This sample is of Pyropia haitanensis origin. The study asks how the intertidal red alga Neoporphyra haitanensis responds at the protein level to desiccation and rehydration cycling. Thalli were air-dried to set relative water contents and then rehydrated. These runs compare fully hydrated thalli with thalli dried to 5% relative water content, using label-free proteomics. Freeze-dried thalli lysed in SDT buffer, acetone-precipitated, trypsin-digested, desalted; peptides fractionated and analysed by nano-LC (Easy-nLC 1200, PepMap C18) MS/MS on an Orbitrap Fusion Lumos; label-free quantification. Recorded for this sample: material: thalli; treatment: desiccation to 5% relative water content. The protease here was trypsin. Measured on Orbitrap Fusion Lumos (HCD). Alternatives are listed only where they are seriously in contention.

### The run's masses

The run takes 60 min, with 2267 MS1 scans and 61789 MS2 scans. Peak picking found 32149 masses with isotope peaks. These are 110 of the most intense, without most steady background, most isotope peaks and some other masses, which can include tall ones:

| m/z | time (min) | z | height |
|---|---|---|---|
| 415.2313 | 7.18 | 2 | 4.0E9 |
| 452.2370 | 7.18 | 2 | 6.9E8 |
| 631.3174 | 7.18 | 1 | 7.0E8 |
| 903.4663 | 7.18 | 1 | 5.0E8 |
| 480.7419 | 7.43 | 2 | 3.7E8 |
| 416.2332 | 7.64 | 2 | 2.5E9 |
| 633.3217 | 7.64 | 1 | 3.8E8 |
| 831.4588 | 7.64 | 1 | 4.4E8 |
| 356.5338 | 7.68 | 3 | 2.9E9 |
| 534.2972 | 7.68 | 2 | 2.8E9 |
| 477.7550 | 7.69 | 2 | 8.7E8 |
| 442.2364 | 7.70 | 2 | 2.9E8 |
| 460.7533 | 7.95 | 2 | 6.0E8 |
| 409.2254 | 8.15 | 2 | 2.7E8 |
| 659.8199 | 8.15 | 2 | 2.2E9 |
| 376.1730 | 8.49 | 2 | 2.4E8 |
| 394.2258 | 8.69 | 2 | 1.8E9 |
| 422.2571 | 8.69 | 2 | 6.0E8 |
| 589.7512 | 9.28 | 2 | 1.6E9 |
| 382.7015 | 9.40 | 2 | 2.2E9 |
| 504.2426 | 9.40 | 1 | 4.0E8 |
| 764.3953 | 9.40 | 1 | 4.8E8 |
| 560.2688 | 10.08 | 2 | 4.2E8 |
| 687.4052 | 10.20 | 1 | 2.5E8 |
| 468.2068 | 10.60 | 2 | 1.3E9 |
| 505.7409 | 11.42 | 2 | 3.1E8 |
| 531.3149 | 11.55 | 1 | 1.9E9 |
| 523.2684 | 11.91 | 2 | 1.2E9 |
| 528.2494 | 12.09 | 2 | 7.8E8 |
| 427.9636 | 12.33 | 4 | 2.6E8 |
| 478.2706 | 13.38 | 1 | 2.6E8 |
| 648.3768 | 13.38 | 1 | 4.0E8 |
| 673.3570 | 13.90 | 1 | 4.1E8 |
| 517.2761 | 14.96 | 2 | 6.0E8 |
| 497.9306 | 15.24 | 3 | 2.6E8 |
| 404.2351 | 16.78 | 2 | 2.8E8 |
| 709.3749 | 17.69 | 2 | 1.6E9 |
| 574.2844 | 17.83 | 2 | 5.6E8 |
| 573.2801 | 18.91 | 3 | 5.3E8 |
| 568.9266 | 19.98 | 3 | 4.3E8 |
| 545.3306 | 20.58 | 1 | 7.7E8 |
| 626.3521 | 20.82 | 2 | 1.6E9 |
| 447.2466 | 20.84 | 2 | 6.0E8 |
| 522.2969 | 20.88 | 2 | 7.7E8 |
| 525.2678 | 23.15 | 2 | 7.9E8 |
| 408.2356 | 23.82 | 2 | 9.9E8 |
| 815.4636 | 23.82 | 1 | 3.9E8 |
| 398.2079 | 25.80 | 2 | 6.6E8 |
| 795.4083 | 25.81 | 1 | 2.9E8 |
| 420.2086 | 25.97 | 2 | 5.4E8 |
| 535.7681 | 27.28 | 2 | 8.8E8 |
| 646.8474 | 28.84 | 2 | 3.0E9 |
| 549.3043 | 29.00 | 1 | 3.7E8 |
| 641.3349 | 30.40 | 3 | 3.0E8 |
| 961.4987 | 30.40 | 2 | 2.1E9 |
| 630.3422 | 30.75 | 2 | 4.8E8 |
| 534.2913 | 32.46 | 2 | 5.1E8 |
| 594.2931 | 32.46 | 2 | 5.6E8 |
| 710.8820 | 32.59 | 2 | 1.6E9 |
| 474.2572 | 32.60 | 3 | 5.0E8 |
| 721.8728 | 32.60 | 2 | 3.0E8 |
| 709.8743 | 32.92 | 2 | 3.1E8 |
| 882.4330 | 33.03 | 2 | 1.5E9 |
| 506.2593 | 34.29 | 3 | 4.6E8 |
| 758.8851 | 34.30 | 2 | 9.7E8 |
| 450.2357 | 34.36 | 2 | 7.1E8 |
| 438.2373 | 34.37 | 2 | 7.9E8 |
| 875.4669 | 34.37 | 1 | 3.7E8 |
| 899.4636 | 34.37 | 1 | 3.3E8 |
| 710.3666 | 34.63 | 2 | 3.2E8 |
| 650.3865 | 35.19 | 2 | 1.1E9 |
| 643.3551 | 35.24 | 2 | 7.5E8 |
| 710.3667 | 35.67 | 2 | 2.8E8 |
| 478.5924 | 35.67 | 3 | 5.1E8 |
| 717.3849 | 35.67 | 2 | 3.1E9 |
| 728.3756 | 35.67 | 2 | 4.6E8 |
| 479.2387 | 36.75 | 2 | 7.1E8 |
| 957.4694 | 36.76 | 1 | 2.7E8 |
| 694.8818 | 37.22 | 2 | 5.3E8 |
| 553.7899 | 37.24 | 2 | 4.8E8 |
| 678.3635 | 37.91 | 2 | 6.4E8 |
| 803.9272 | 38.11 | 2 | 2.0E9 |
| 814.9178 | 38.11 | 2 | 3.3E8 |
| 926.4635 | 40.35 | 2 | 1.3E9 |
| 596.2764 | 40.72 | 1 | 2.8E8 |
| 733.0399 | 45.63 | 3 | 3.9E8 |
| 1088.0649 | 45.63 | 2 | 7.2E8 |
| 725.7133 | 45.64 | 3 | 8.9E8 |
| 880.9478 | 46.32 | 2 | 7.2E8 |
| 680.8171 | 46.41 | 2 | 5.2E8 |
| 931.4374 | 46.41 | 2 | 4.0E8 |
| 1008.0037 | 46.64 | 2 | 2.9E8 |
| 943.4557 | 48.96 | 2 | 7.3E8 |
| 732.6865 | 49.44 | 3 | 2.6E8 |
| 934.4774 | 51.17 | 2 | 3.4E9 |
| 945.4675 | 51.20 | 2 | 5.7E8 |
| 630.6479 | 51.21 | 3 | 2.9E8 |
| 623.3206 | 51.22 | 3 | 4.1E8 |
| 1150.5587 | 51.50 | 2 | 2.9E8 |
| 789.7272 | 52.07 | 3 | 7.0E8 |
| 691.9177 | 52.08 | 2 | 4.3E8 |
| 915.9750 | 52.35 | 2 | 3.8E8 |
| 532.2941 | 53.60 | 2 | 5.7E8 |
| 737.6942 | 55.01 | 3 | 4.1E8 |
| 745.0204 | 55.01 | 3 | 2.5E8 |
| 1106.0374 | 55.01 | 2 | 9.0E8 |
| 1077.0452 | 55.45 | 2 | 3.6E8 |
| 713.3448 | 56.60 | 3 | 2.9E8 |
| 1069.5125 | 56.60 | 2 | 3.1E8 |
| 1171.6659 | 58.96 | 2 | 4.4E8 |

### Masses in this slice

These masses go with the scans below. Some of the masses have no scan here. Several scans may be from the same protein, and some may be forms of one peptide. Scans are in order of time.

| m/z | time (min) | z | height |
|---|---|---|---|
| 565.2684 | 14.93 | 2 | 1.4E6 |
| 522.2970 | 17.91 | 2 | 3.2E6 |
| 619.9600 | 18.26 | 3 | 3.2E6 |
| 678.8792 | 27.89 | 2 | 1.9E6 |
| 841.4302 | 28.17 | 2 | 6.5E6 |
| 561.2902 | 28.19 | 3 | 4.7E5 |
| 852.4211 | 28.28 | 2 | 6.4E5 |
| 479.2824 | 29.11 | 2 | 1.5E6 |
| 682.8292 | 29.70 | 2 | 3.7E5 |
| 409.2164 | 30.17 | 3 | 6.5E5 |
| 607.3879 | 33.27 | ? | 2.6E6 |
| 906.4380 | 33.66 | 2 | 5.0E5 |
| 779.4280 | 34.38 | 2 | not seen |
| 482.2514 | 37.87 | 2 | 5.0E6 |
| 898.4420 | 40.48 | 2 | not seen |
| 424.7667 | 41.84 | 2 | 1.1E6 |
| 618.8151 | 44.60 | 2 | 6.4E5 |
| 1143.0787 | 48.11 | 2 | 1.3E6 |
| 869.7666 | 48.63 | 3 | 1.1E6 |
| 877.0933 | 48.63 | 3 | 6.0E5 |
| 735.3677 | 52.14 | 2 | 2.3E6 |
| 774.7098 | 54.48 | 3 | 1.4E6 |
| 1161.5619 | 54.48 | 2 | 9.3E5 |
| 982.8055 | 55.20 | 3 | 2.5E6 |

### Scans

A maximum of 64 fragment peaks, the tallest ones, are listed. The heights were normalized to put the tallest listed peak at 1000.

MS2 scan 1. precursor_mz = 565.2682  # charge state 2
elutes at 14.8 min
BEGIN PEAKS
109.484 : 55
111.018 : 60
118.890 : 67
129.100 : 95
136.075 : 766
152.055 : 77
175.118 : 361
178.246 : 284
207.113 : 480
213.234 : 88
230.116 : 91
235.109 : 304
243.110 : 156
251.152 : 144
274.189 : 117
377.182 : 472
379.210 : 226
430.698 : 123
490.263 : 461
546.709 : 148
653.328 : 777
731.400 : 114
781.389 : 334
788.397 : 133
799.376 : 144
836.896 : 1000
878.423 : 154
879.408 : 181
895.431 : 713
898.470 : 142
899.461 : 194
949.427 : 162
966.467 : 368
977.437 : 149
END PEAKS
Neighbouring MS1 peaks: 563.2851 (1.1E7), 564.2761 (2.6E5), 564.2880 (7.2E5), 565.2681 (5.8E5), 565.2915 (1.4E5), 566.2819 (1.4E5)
Interpretation: YANQYISDR
Probability correct: 0.99
Annotation:
Y immonium	136.08
y1	175.12
a2	207.11
b2	235.11
internal-NQ	243.11
y3	377.18
y4	490.26
y5	653.33
y6	781.39
y7	895.43
y8-NH3	949.43
y8	966.47

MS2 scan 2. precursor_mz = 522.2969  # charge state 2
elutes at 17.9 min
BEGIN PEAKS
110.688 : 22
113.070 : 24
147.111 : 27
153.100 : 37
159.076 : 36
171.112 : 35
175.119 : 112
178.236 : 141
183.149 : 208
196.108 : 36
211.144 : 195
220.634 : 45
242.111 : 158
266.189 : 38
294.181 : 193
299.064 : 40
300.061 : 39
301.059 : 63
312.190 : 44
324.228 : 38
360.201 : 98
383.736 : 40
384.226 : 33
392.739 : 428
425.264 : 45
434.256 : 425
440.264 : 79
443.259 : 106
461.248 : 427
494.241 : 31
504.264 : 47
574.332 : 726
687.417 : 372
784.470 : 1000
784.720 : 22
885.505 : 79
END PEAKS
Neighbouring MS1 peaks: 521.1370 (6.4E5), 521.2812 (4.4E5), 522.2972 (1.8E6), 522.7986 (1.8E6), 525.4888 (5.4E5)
Interpretation: ASTPLLTGQR
Probability correct: 0.99
Annotation:
b2	159.08
y1	175.12
internal-PL-CO	183.15
internal-PL	211.14
b3-H2O	242.11
internal-TPL-H2O	294.18
internal-TPL	312.19
internal-PLL	324.23
y3	360.20
y7-H2O(2+)	383.74
y7-NH3(2+)	384.23
y7(2+)	392.74
y8-H2O(2+)	434.26
y8(2+)	443.26
y4	461.25
y5	574.33
y6	687.42
y7	784.47
y8	885.51

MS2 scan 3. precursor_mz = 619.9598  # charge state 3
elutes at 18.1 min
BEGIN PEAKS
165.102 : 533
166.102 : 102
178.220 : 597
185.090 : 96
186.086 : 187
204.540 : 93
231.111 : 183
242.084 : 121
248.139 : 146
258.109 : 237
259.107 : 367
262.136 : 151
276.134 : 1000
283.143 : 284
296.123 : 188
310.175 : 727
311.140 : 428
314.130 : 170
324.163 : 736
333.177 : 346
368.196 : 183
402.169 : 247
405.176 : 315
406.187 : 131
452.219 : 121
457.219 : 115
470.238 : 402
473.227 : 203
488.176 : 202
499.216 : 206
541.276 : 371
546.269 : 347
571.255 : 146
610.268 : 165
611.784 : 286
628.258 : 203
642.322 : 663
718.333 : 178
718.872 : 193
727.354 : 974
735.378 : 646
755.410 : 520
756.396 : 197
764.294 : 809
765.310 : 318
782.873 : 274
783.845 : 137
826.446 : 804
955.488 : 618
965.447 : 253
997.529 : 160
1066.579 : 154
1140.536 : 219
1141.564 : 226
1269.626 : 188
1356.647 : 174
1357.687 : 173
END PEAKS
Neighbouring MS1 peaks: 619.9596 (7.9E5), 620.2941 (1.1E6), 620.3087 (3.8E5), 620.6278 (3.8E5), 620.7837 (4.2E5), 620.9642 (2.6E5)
Interpretation: no peptide assigned

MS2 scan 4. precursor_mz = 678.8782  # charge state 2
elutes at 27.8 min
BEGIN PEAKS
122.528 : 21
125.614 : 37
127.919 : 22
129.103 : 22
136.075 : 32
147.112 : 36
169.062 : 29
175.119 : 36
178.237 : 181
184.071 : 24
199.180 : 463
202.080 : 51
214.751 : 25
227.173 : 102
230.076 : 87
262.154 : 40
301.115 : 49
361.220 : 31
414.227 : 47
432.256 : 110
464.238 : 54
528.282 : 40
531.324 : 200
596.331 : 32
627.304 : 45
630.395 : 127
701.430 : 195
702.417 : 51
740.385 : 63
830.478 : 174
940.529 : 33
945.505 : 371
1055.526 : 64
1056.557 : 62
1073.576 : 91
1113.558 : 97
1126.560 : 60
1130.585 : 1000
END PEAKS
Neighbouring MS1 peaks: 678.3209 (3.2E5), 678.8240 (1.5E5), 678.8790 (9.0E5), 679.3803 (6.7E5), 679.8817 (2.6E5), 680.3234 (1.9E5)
Interpretation: IIGQDEAVVAVSR
Probability correct: 0.99
Annotation:
y1	175.12
a2	199.18
b2	227.17
y2	262.15
y3	361.22
y4	432.26
y10-H2O(2+)	528.28
y5	531.32
y6	630.40
y7	701.43
y8	830.48
y9	945.51
y10	1073.58
y11-NH3	1113.56
y11	1130.59
Probable co-eluting peptide: NDADSLLYSTEK (2+), giving y1 147.11, b2 230.08, b3 301.12, y4 464.24, y5 627.30, y6 740.39, y9 1055.53, y10 1126.56

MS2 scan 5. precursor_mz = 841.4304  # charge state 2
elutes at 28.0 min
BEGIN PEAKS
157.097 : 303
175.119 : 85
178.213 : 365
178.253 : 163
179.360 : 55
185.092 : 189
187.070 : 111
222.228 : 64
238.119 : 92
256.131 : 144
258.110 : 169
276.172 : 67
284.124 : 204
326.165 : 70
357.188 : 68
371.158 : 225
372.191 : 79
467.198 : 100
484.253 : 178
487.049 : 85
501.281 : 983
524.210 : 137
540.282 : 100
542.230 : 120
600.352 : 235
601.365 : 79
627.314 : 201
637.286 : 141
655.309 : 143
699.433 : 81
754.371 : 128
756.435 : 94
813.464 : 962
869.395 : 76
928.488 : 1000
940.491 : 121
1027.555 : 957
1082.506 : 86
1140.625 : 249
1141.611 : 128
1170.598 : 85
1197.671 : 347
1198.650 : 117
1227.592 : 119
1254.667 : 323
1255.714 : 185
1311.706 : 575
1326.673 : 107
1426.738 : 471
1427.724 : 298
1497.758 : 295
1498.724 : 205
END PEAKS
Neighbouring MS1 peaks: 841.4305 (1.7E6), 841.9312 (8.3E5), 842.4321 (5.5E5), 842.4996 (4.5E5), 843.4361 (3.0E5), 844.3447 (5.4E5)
Interpretation: SPADGGGLVDGGVVPQTR
Probability correct: 0.99
Annotation:
a2	157.10
y1	175.12
b2	185.09
internal-AD	187.07
b3-H2O	238.12
b3	256.13
internal-PAD	284.12
b4	371.16
y4-NH3	484.25
y4	501.28
b7-H2O	524.21
b7	542.23
y5	600.35
a8	627.31
b8-H2O	637.29
b8	655.31
b9	754.37
y7	756.44
y8	813.46
b10	869.40
y9	928.49
y10	1027.56
b13	1082.51
y11	1140.63
y12	1197.67
y13	1254.67
y14	1311.71
y15	1426.74
y16	1497.76

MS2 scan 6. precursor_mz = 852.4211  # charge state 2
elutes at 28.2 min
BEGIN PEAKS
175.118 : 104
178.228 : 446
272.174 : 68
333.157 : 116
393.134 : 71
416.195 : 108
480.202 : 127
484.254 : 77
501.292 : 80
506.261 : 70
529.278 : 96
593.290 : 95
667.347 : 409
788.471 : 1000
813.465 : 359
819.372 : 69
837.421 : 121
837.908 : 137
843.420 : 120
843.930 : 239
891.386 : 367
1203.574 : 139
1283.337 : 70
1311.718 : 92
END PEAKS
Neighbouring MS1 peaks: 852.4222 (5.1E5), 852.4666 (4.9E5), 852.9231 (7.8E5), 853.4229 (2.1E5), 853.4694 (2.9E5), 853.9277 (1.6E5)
Interpretation: SPADGGGLVDGGVVPQTR and a sodium ion in place of a proton (+21.982 Da), position not fixed by the fragments
Probability correct: 0.35
Annotation:
y1	175.12
b4	393.13
y4-NH3	484.25
y8	813.47
precursor-H2O(2+)	843.42
b10	891.39
b14	1203.57
y14	1311.72

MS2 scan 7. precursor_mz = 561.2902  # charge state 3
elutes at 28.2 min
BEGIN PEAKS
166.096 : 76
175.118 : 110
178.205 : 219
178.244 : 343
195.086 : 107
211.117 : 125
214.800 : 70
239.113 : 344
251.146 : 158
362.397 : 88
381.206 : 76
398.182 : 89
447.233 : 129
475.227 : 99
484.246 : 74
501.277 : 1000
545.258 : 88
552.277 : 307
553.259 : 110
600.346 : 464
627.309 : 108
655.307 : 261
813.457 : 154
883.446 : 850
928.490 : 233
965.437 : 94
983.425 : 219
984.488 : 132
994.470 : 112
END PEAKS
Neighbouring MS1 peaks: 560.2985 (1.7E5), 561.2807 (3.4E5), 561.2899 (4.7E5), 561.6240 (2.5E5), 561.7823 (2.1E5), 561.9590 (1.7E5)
Same neutral mass as scan 5, in a different charge state and at about the same time. Recurring here: that scan's b8, y1, y4, y5, y8 and y9.
Interpretation: SPADGGGLVDGGVVPQTR
Probability correct: 0.90
Annotation:
y1	175.12
y4(2+)	251.15
y4-NH3	484.25
y4	501.28
y5	600.35
a8	627.31
b8	655.31
y8	813.46
y9	928.49
b12-H2O	965.44
b12	983.43

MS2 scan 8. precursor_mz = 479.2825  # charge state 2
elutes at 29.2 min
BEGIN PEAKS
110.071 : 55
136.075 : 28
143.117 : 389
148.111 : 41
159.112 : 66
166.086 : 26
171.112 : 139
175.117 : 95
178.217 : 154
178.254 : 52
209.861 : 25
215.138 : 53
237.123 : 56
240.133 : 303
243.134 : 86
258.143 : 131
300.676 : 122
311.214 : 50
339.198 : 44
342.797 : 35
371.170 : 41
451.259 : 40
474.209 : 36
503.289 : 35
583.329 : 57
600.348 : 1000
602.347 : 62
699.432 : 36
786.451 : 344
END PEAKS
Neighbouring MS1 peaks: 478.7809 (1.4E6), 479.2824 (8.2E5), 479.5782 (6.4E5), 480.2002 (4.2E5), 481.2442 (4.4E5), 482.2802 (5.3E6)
Interpretation: GISVPSLQR with an M+1 precursor
Probability correct: 0.99
Annotation:
a2	143.12
b2	171.11
y1	175.12
b3-H2O	240.13
b3	258.14
y5(2+)	300.68
b4-H2O	339.20
y4	503.29
y5-NH3	583.33
y5	600.35
y7	786.45

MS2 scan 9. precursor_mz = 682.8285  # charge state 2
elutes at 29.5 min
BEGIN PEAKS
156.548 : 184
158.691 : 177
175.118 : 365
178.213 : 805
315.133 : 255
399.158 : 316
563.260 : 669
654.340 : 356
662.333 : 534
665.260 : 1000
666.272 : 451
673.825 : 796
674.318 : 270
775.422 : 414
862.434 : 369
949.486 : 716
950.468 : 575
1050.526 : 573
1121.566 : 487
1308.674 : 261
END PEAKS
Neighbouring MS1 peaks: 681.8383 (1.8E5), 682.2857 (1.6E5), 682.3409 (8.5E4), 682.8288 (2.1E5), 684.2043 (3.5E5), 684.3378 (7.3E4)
Interpretation: QDATSSLVAGMER
Probability correct: 0.99
Annotation:
y1	175.12
b3	315.13
b4-NH3	399.16
y5	563.26
y6	662.33
precursor-H2O(2+)	673.83
precursor-NH3(2+)	674.32
y7	775.42
y8	862.43
y9	949.49
y10	1050.53
y11	1121.57

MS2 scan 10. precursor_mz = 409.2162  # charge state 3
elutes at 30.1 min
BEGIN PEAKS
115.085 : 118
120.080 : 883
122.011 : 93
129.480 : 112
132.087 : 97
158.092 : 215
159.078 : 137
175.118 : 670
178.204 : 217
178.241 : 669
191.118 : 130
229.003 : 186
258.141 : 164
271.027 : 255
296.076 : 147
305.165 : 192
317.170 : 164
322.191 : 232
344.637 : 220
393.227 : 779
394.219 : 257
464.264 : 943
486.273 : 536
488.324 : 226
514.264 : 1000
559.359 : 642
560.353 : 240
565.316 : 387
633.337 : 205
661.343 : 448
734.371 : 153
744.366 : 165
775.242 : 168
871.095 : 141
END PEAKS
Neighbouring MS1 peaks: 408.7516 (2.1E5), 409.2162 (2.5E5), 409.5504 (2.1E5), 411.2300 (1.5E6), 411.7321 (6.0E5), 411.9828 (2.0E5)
Interpretation: LRDEFTAAFR
Probability correct: 0.98
Annotation:
F immonium	120.08
y1-NH3	158.09
y1	175.12
y2-NH3	305.17
y2	322.19
y3	393.23
y4	464.26
a4	486.27
b4	514.26
y5	565.32
a5	633.34
b5	661.34
b6-H2O	744.37

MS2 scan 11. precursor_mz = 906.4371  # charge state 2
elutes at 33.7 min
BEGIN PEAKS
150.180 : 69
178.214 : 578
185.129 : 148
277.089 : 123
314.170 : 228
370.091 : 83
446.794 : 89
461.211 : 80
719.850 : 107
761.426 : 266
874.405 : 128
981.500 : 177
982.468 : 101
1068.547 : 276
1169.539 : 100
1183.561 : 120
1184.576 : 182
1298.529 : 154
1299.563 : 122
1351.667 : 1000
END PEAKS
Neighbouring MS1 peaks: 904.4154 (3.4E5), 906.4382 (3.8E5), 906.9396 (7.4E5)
Interpretation: LAEM(ox)PADSGYPAYLAAR
Probability correct: 0.90
Annotation:
b2	185.13
b3	314.17
b4	461.21
y7	761.43
y9	981.50
y10	1068.55
y11	1183.56
y13	1351.67

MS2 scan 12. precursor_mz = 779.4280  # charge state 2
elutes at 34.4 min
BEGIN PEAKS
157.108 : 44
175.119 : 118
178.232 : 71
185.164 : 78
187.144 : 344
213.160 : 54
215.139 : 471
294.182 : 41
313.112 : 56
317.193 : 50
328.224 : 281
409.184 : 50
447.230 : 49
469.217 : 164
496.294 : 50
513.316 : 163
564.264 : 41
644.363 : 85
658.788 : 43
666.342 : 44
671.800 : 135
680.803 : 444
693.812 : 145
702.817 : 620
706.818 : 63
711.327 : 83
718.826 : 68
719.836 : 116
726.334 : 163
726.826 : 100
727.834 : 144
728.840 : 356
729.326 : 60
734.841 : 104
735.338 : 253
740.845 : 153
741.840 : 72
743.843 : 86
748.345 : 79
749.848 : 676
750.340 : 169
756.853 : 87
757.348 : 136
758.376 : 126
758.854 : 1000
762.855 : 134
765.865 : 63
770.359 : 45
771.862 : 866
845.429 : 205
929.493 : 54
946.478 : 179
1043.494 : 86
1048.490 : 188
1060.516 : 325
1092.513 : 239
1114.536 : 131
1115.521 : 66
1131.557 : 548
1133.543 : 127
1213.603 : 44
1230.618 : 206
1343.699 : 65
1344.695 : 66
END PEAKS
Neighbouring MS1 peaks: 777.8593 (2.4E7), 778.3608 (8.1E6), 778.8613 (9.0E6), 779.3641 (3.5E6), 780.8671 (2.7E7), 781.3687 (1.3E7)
Interpretation: TLLVANTSNMPVAAR
Probability correct: 0.99
Annotation:
y1-H2O	157.11
y1	175.12
a2	187.14
b2	215.14
y3	317.19
b3	328.22
y5-NH3	496.29
y5	513.32
y6	644.36
y8	845.43
y9	946.48
y10-NH3	1043.49
y10	1060.52
y11-NH3	1114.54
y11	1131.56
y12-NH3	1213.60
y12	1230.62
y13	1343.70
y13+i	1344.70

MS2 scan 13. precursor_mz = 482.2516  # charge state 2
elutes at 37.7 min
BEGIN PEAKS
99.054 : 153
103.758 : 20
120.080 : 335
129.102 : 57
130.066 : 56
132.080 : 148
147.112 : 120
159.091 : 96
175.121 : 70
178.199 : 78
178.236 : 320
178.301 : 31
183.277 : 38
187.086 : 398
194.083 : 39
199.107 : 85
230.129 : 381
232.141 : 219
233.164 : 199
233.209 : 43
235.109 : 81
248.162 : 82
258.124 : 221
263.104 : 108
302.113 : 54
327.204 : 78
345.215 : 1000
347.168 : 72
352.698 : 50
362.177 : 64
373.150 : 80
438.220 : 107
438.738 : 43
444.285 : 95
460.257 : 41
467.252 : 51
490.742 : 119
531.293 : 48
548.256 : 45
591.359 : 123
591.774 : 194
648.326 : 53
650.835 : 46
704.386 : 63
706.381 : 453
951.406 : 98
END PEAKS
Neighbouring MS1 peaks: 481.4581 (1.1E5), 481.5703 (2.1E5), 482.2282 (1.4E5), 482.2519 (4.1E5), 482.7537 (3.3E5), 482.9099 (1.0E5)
Interpretation: AWDFVPTK
Probability correct: 0.99
Annotation:
F immonium	120.08
y1-H2O	129.10
y1	147.11
W immonium	159.09
internal-PT	199.11
a2	230.13
internal-DF-CO	235.11
y2	248.16
b2	258.12
internal-DF	263.10
internal-WD	302.11
y3-H2O	327.20
y3	345.22
b3	373.15
y7-NH3(2+)	438.22
y4	444.29
internal-WDFV	548.26
y5	591.36
y6	706.38

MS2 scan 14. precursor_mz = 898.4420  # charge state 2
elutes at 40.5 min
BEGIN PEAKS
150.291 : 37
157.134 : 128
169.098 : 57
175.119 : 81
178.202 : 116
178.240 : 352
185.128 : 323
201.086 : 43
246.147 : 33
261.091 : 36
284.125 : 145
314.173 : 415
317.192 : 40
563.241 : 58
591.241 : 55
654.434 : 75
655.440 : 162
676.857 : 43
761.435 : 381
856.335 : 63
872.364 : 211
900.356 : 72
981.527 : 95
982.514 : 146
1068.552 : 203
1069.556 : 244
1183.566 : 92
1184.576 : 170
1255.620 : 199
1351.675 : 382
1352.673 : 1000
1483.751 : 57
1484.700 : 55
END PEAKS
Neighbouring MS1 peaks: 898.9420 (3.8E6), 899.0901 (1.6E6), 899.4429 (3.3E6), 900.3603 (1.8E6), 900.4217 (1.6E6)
Compared with scan 11, the neutral mass is about 15.99 Da lighter. Shared peaks include scan 11's b2, b3, y7, y10, y11 and y13.
Interpretation: LAEMPADSGYPAYLAAR
Probability correct: 0.99
Annotation:
a2	157.13
y1	175.12
b2	185.13
internal-PAD	284.13
b3	314.17
y3	317.19
internal-PADSGY	591.24
y7	761.44
y9	981.53
y10	1068.55
y10+i	1069.56
y11	1183.57
y13	1351.68

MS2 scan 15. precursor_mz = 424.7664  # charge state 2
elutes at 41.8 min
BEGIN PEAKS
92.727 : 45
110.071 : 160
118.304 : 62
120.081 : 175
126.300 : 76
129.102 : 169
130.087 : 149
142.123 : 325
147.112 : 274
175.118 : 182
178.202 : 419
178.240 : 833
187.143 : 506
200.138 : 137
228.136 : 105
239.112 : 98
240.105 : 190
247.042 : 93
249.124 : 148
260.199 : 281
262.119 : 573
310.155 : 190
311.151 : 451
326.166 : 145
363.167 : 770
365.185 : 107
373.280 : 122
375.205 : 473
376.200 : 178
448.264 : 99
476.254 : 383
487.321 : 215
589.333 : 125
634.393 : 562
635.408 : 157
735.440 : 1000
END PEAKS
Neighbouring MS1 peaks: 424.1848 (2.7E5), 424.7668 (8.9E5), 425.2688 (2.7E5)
Interpretation: ITFNLIK
Probability correct: 0.99
Annotation:
F immonium	120.08
y1-H2O	129.10
y1-NH3	130.09
y1	147.11
a2	187.14
y2	260.20
internal-TFN	363.17
y3	373.28
internal-FNL	375.21
b4	476.25
y4	487.32
b5	589.33
y5	634.39
y6	735.44

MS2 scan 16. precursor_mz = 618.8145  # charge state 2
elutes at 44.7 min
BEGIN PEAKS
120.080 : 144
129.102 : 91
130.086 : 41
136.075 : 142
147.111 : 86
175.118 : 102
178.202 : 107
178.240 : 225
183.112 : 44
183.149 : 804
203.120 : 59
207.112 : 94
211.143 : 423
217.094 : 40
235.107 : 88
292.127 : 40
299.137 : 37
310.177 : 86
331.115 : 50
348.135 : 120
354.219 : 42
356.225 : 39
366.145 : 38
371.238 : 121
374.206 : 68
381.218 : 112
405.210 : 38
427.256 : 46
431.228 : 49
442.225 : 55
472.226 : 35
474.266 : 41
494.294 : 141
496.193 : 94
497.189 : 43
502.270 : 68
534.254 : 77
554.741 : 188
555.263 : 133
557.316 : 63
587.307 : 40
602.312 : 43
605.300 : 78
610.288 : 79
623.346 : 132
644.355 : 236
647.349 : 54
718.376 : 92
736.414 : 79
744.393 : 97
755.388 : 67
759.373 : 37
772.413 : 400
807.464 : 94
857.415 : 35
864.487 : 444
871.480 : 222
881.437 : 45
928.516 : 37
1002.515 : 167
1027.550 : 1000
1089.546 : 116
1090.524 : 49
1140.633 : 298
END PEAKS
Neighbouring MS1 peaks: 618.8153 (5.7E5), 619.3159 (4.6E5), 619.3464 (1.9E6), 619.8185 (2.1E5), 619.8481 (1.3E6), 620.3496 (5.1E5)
Interpretation: FSMVQSWPVR
Probability correct: 0.99
Annotation:
F immonium	120.08
y1	175.12
a2	207.11
b2-H2O	217.09
b2	235.11
b3-H2O	348.14
b3	366.15
y3	371.24
y4	557.32
precursor-NH3(2+)	610.29
y5	644.36
y6-NH3	755.39
y6	772.41
y7	871.48
y8	1002.52
y9	1089.55

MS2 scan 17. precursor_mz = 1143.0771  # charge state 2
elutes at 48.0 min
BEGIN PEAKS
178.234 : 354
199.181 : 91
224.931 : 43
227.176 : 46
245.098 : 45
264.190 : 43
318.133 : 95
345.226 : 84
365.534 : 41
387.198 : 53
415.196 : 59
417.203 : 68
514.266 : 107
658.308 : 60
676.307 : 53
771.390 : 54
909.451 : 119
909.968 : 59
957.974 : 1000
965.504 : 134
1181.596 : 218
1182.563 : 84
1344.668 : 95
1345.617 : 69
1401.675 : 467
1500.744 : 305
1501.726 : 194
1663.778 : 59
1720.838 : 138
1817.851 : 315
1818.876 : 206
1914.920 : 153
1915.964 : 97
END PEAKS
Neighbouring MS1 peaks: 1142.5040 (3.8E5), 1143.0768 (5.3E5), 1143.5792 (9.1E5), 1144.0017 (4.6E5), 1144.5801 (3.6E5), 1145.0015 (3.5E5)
Interpretation: LIGSPPGYVGYSEGGYLTEAVR
Probability correct: 0.99
Annotation:
a2	199.18
b2	227.18
y3	345.23
internal-PPGYV	514.27
y17(2+)	909.45
y18(2+)	957.97
y9	965.50
y11	1181.60
y12	1344.67
y13	1401.68
y14	1500.74
y15	1663.78
y16	1720.84
y17	1817.85
y18	1914.92

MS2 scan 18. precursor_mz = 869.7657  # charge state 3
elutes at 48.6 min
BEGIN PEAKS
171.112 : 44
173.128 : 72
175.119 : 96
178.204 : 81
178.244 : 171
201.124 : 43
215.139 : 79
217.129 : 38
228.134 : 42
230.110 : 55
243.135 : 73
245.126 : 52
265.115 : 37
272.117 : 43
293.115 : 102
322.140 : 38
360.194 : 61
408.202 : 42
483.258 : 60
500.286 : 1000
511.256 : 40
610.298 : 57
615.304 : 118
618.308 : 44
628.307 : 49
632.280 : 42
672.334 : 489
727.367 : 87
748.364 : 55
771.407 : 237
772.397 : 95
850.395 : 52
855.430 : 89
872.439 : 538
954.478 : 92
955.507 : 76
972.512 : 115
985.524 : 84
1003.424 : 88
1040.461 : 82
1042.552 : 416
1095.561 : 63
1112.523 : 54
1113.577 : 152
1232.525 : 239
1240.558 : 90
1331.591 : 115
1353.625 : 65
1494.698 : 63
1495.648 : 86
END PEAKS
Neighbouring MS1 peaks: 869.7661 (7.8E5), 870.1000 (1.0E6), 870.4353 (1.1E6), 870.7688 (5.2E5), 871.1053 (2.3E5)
Interpretation: LEGSSATVQVYEETAGLTVGDPVER
Probability correct: 0.90
Annotation:
internal-GL	171.11
internal-TV-CO	173.13
y1	175.12
internal-TV	201.12
a2	215.14
internal-VQ	228.13
b2	243.14
internal-YE	293.12
y4-NH3	483.26
y4	500.29
y5	615.30
y6	672.33
b8-H2O	727.37
y7	771.41
b9-H2O	855.43
y8	872.44
b10-H2O	954.48
b10	972.51
y9	985.52
y10	1042.55
y11-H2O	1095.56
y11	1113.58
b14	1494.70

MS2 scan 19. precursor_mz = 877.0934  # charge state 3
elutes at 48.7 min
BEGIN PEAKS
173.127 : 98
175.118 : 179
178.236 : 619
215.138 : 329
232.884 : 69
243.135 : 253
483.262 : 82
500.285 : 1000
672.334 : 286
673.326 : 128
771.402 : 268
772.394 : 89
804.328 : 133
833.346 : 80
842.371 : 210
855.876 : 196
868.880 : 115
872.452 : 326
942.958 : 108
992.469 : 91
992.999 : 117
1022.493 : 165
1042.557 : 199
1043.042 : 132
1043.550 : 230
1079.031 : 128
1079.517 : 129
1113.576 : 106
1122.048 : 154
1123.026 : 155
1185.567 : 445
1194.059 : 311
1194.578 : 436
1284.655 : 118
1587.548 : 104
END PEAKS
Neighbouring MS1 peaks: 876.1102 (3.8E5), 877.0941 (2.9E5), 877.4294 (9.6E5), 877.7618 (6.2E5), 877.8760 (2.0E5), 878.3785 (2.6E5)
Interpretation: LEGSSATVQVYEETAGLTVGDPVER and a sodium ion in place of a proton (+21.982 Da), position not fixed by the fragments
Probability correct: 0.40
Annotation:
y1	175.12
a2	215.14
b2	243.14
y4-NH3	483.26
y4	500.29
y6	672.33
y7	771.40
y8	872.45
y17(2+)	942.96
y10	1042.56
y21(2+)	1122.05
y23-NH3(2+)	1185.57

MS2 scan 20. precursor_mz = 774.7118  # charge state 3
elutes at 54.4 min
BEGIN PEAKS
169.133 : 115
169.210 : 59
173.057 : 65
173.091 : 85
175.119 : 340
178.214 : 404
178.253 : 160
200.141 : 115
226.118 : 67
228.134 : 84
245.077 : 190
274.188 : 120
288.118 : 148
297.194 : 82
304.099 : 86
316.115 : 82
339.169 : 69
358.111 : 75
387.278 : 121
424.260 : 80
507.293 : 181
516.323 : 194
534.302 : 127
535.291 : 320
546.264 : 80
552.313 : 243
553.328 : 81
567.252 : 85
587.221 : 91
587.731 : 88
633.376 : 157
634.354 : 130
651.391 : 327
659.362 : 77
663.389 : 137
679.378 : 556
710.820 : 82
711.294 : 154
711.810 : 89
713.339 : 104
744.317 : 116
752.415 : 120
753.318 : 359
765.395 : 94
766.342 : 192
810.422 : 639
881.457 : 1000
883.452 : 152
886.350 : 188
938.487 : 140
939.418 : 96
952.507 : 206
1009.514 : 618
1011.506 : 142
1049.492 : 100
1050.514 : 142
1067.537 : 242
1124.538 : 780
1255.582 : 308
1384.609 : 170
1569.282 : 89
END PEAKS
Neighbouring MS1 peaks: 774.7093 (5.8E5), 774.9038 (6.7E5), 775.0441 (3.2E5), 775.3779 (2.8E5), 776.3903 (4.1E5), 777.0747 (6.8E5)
Interpretation: QVAGPVVTADEMDGAAMYELVR
Probability correct: 0.99
Annotation:
internal-DG	173.06
internal-TA	173.09
y1	175.12
a2	200.14
internal-AGP	226.12
b2	228.13
internal-DE	245.08
y2	274.19
internal-TAD	288.12
internal-MDG	304.10
internal-ADE	316.12
b4-NH3	339.17
y3	387.28
y4	516.32
b6-H2O	534.30
b6-NH3	535.29
b6	552.31
b7-H2O	633.38
b7-NH3	634.35
b7	651.39
y5	679.38
y6	810.42
y7	881.46
b10	938.49
y8	952.51
y9	1009.51
b11-NH3	1050.51
b11	1067.54
y10	1124.54
y11	1255.58
y12	1384.61

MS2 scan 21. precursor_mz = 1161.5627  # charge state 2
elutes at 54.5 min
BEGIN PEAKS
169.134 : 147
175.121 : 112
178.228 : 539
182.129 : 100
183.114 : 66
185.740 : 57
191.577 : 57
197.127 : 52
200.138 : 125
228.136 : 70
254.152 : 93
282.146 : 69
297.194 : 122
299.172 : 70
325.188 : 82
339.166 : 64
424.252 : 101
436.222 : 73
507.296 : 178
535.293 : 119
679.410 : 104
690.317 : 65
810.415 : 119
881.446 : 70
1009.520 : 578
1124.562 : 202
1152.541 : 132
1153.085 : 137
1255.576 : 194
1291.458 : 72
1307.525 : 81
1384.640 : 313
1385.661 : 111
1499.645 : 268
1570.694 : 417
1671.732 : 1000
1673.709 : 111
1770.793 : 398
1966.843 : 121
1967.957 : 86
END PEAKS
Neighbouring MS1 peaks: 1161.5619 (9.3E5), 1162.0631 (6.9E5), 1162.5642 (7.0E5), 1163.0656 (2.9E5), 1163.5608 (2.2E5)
Same neutral mass as scan 20, at another charge and at about the same time. The peaks in common include scan 20's b2, y1, y6, y7, y9, y10, y11 and y12.
Interpretation: QVAGPVVTADEMDGAAMYELVR
Probability correct: 0.99
Annotation:
internal-PV-CO	169.13
y1	175.12
internal-PV	197.13
a2	200.14
b2	228.14
internal-GPV	254.15
b3-NH3	282.15
b3	299.17
internal-VAGP	325.19
b4-NH3	339.17
b5-NH3	436.22
b6-NH3	535.29
y6	810.42
y7	881.45
y9	1009.52
y10	1124.56
precursor-H2O(2+)	1152.54
y11	1255.58
y12	1384.64
y13	1499.65
y14	1570.69
y15	1671.73
y16	1770.79

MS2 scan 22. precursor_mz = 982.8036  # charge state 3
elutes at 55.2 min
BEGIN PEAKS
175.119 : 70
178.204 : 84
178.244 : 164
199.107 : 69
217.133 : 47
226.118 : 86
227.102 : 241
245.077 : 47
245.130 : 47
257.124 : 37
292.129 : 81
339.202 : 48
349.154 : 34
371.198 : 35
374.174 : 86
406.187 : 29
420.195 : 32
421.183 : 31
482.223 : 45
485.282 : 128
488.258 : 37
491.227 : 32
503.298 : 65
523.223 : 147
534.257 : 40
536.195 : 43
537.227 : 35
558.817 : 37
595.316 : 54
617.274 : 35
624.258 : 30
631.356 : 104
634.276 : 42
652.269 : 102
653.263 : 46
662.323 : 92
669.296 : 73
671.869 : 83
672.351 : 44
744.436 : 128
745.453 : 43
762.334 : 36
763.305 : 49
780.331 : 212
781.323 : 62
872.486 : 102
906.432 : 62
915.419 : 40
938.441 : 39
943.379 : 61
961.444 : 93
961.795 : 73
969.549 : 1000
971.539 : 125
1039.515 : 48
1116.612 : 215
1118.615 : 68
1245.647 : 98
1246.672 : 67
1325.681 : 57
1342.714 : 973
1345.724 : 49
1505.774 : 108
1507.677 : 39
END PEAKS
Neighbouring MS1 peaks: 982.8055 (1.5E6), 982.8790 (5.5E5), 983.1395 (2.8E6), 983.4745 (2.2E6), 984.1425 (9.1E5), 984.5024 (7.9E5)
Interpretation: YQGALEPFYDEQYPEFPQLQQTVR
Probability correct: 0.99
Annotation:
y1	175.12
internal-EP-CO	199.11
internal-PF-CO	217.13
internal-PQ	226.12
internal-EP	227.10
internal-DE	245.08
internal-PF	245.13
internal-QQ	257.12
b2	292.13
internal-PQL	339.20
b3	349.15
internal-EPF	374.17
b4	420.20
y8(2+)	485.28
y4	503.30
internal-PFYD	523.22
internal-YDEQ	536.20
y9(2+)	558.82
internal-PQLQQ	595.32
y5	631.36
b6	662.32
y11(2+)	671.87
y6	744.44
y7	872.49
b8	906.43
y8	969.55
y9	1116.61
y10	1245.65
y11-NH3	1325.68
y11	1342.71
y12	1505.77

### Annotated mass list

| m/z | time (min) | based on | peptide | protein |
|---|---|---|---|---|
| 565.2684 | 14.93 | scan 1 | YANQYISDR | clpC |
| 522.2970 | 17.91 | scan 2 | ASTPLLTGQR | Uncharacterized protein (A0ACC3CI98) |
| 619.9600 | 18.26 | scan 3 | not assigned | - |
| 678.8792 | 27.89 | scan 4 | IIGQDEAVVAVSR | clpC |
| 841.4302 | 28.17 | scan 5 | SPADGGGLVDGGVVPQTR | Uncharacterized protein (A0ACC3CAD2) |
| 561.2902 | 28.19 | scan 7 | SPADGGGLVDGGVVPQTR | Uncharacterized protein (A0ACC3CAD2) |
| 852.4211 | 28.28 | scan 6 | SPADGGGLVDGGVVPQTR, carrying a sodium ion in place of a proton (+21.982 Da) at an undetermined site (only a guess) | Uncharacterized protein (A0ACC3CAD2), if the peptide is right |
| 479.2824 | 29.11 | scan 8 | GISVPSLQR with an M+1 precursor | Uncharacterized protein (A0ACC3CI98) |
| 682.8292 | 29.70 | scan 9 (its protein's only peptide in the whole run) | QDATSSLVAGMER | Uncharacterized protein (A0ACC3BJG2) (rests on one peptide) |
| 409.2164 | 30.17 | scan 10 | LRDEFTAAFR | Uncharacterized protein (A0ACC3CI98) |
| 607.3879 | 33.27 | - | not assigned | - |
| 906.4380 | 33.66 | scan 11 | LAEM(ox)PADSGYPAYLAAR | Uncharacterized protein (A0ACC3CI98) |
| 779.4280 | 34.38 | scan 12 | TLLVANTSNMPVAAR | Uncharacterized protein (A0ACC3CI98) |
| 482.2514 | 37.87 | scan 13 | AWDFVPTK | Uncharacterized protein (A0ACC3CI98) |
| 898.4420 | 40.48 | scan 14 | LAEMPADSGYPAYLAAR | Uncharacterized protein (A0ACC3CI98) |
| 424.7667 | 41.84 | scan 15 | ITFNLIK | Uncharacterized protein (A0ACC3CI98) |
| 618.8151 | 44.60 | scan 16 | FSMVQSWPVR | Uncharacterized protein (A0ACC3CI98) |
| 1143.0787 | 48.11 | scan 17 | LIGSPPGYVGYSEGGYLTEAVR | clpC |
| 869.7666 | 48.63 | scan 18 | LEGSSATVQVYEETAGLTVGDPVER | Uncharacterized protein (A0ACC3CI98) |
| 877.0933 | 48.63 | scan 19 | LEGSSATVQVYEETAGLTVGDPVER, carrying a sodium ion in place of a proton (+21.982 Da) at an undetermined site (only a guess) | Uncharacterized protein (A0ACC3CI98), if the peptide is right |
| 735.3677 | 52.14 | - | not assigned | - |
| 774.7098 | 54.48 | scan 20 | QVAGPVVTADEMDGAAMYELVR | Uncharacterized protein (A0ACC3CI98) |
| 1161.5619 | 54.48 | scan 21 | QVAGPVVTADEMDGAAMYELVR | Uncharacterized protein (A0ACC3CI98) |
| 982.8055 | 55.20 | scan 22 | YQGALEPFYDEQYPEFPQLQQTVR | Uncharacterized protein (A0ACC3CI98) |

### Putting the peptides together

- Scans 1, 4 and 17: 3 peptides of ATP-dependent Clp protease ATP-binding subunit ClpA homolog (clpC, Q1XDF4, Pyropia yezoensis). These scans cover residues 379-387, 514-526 and 590-611 of its 821 residues.
- Scans 2, 8, 10, 11, 12, 13, 14, 15, 16, 18, 20, 21 and 22: 11 peptides of Uncharacterized protein (I4F81_012465, A0ACC3CI98, Pyropia yezoensis). These scans cover residues 17-38, 51-75, 115-123, 126-133, 197-206, 217-226, 304-318, 360-376, 452-475, 560-566 and 598-607 of its 613 residues. Scan 19 may belong here too.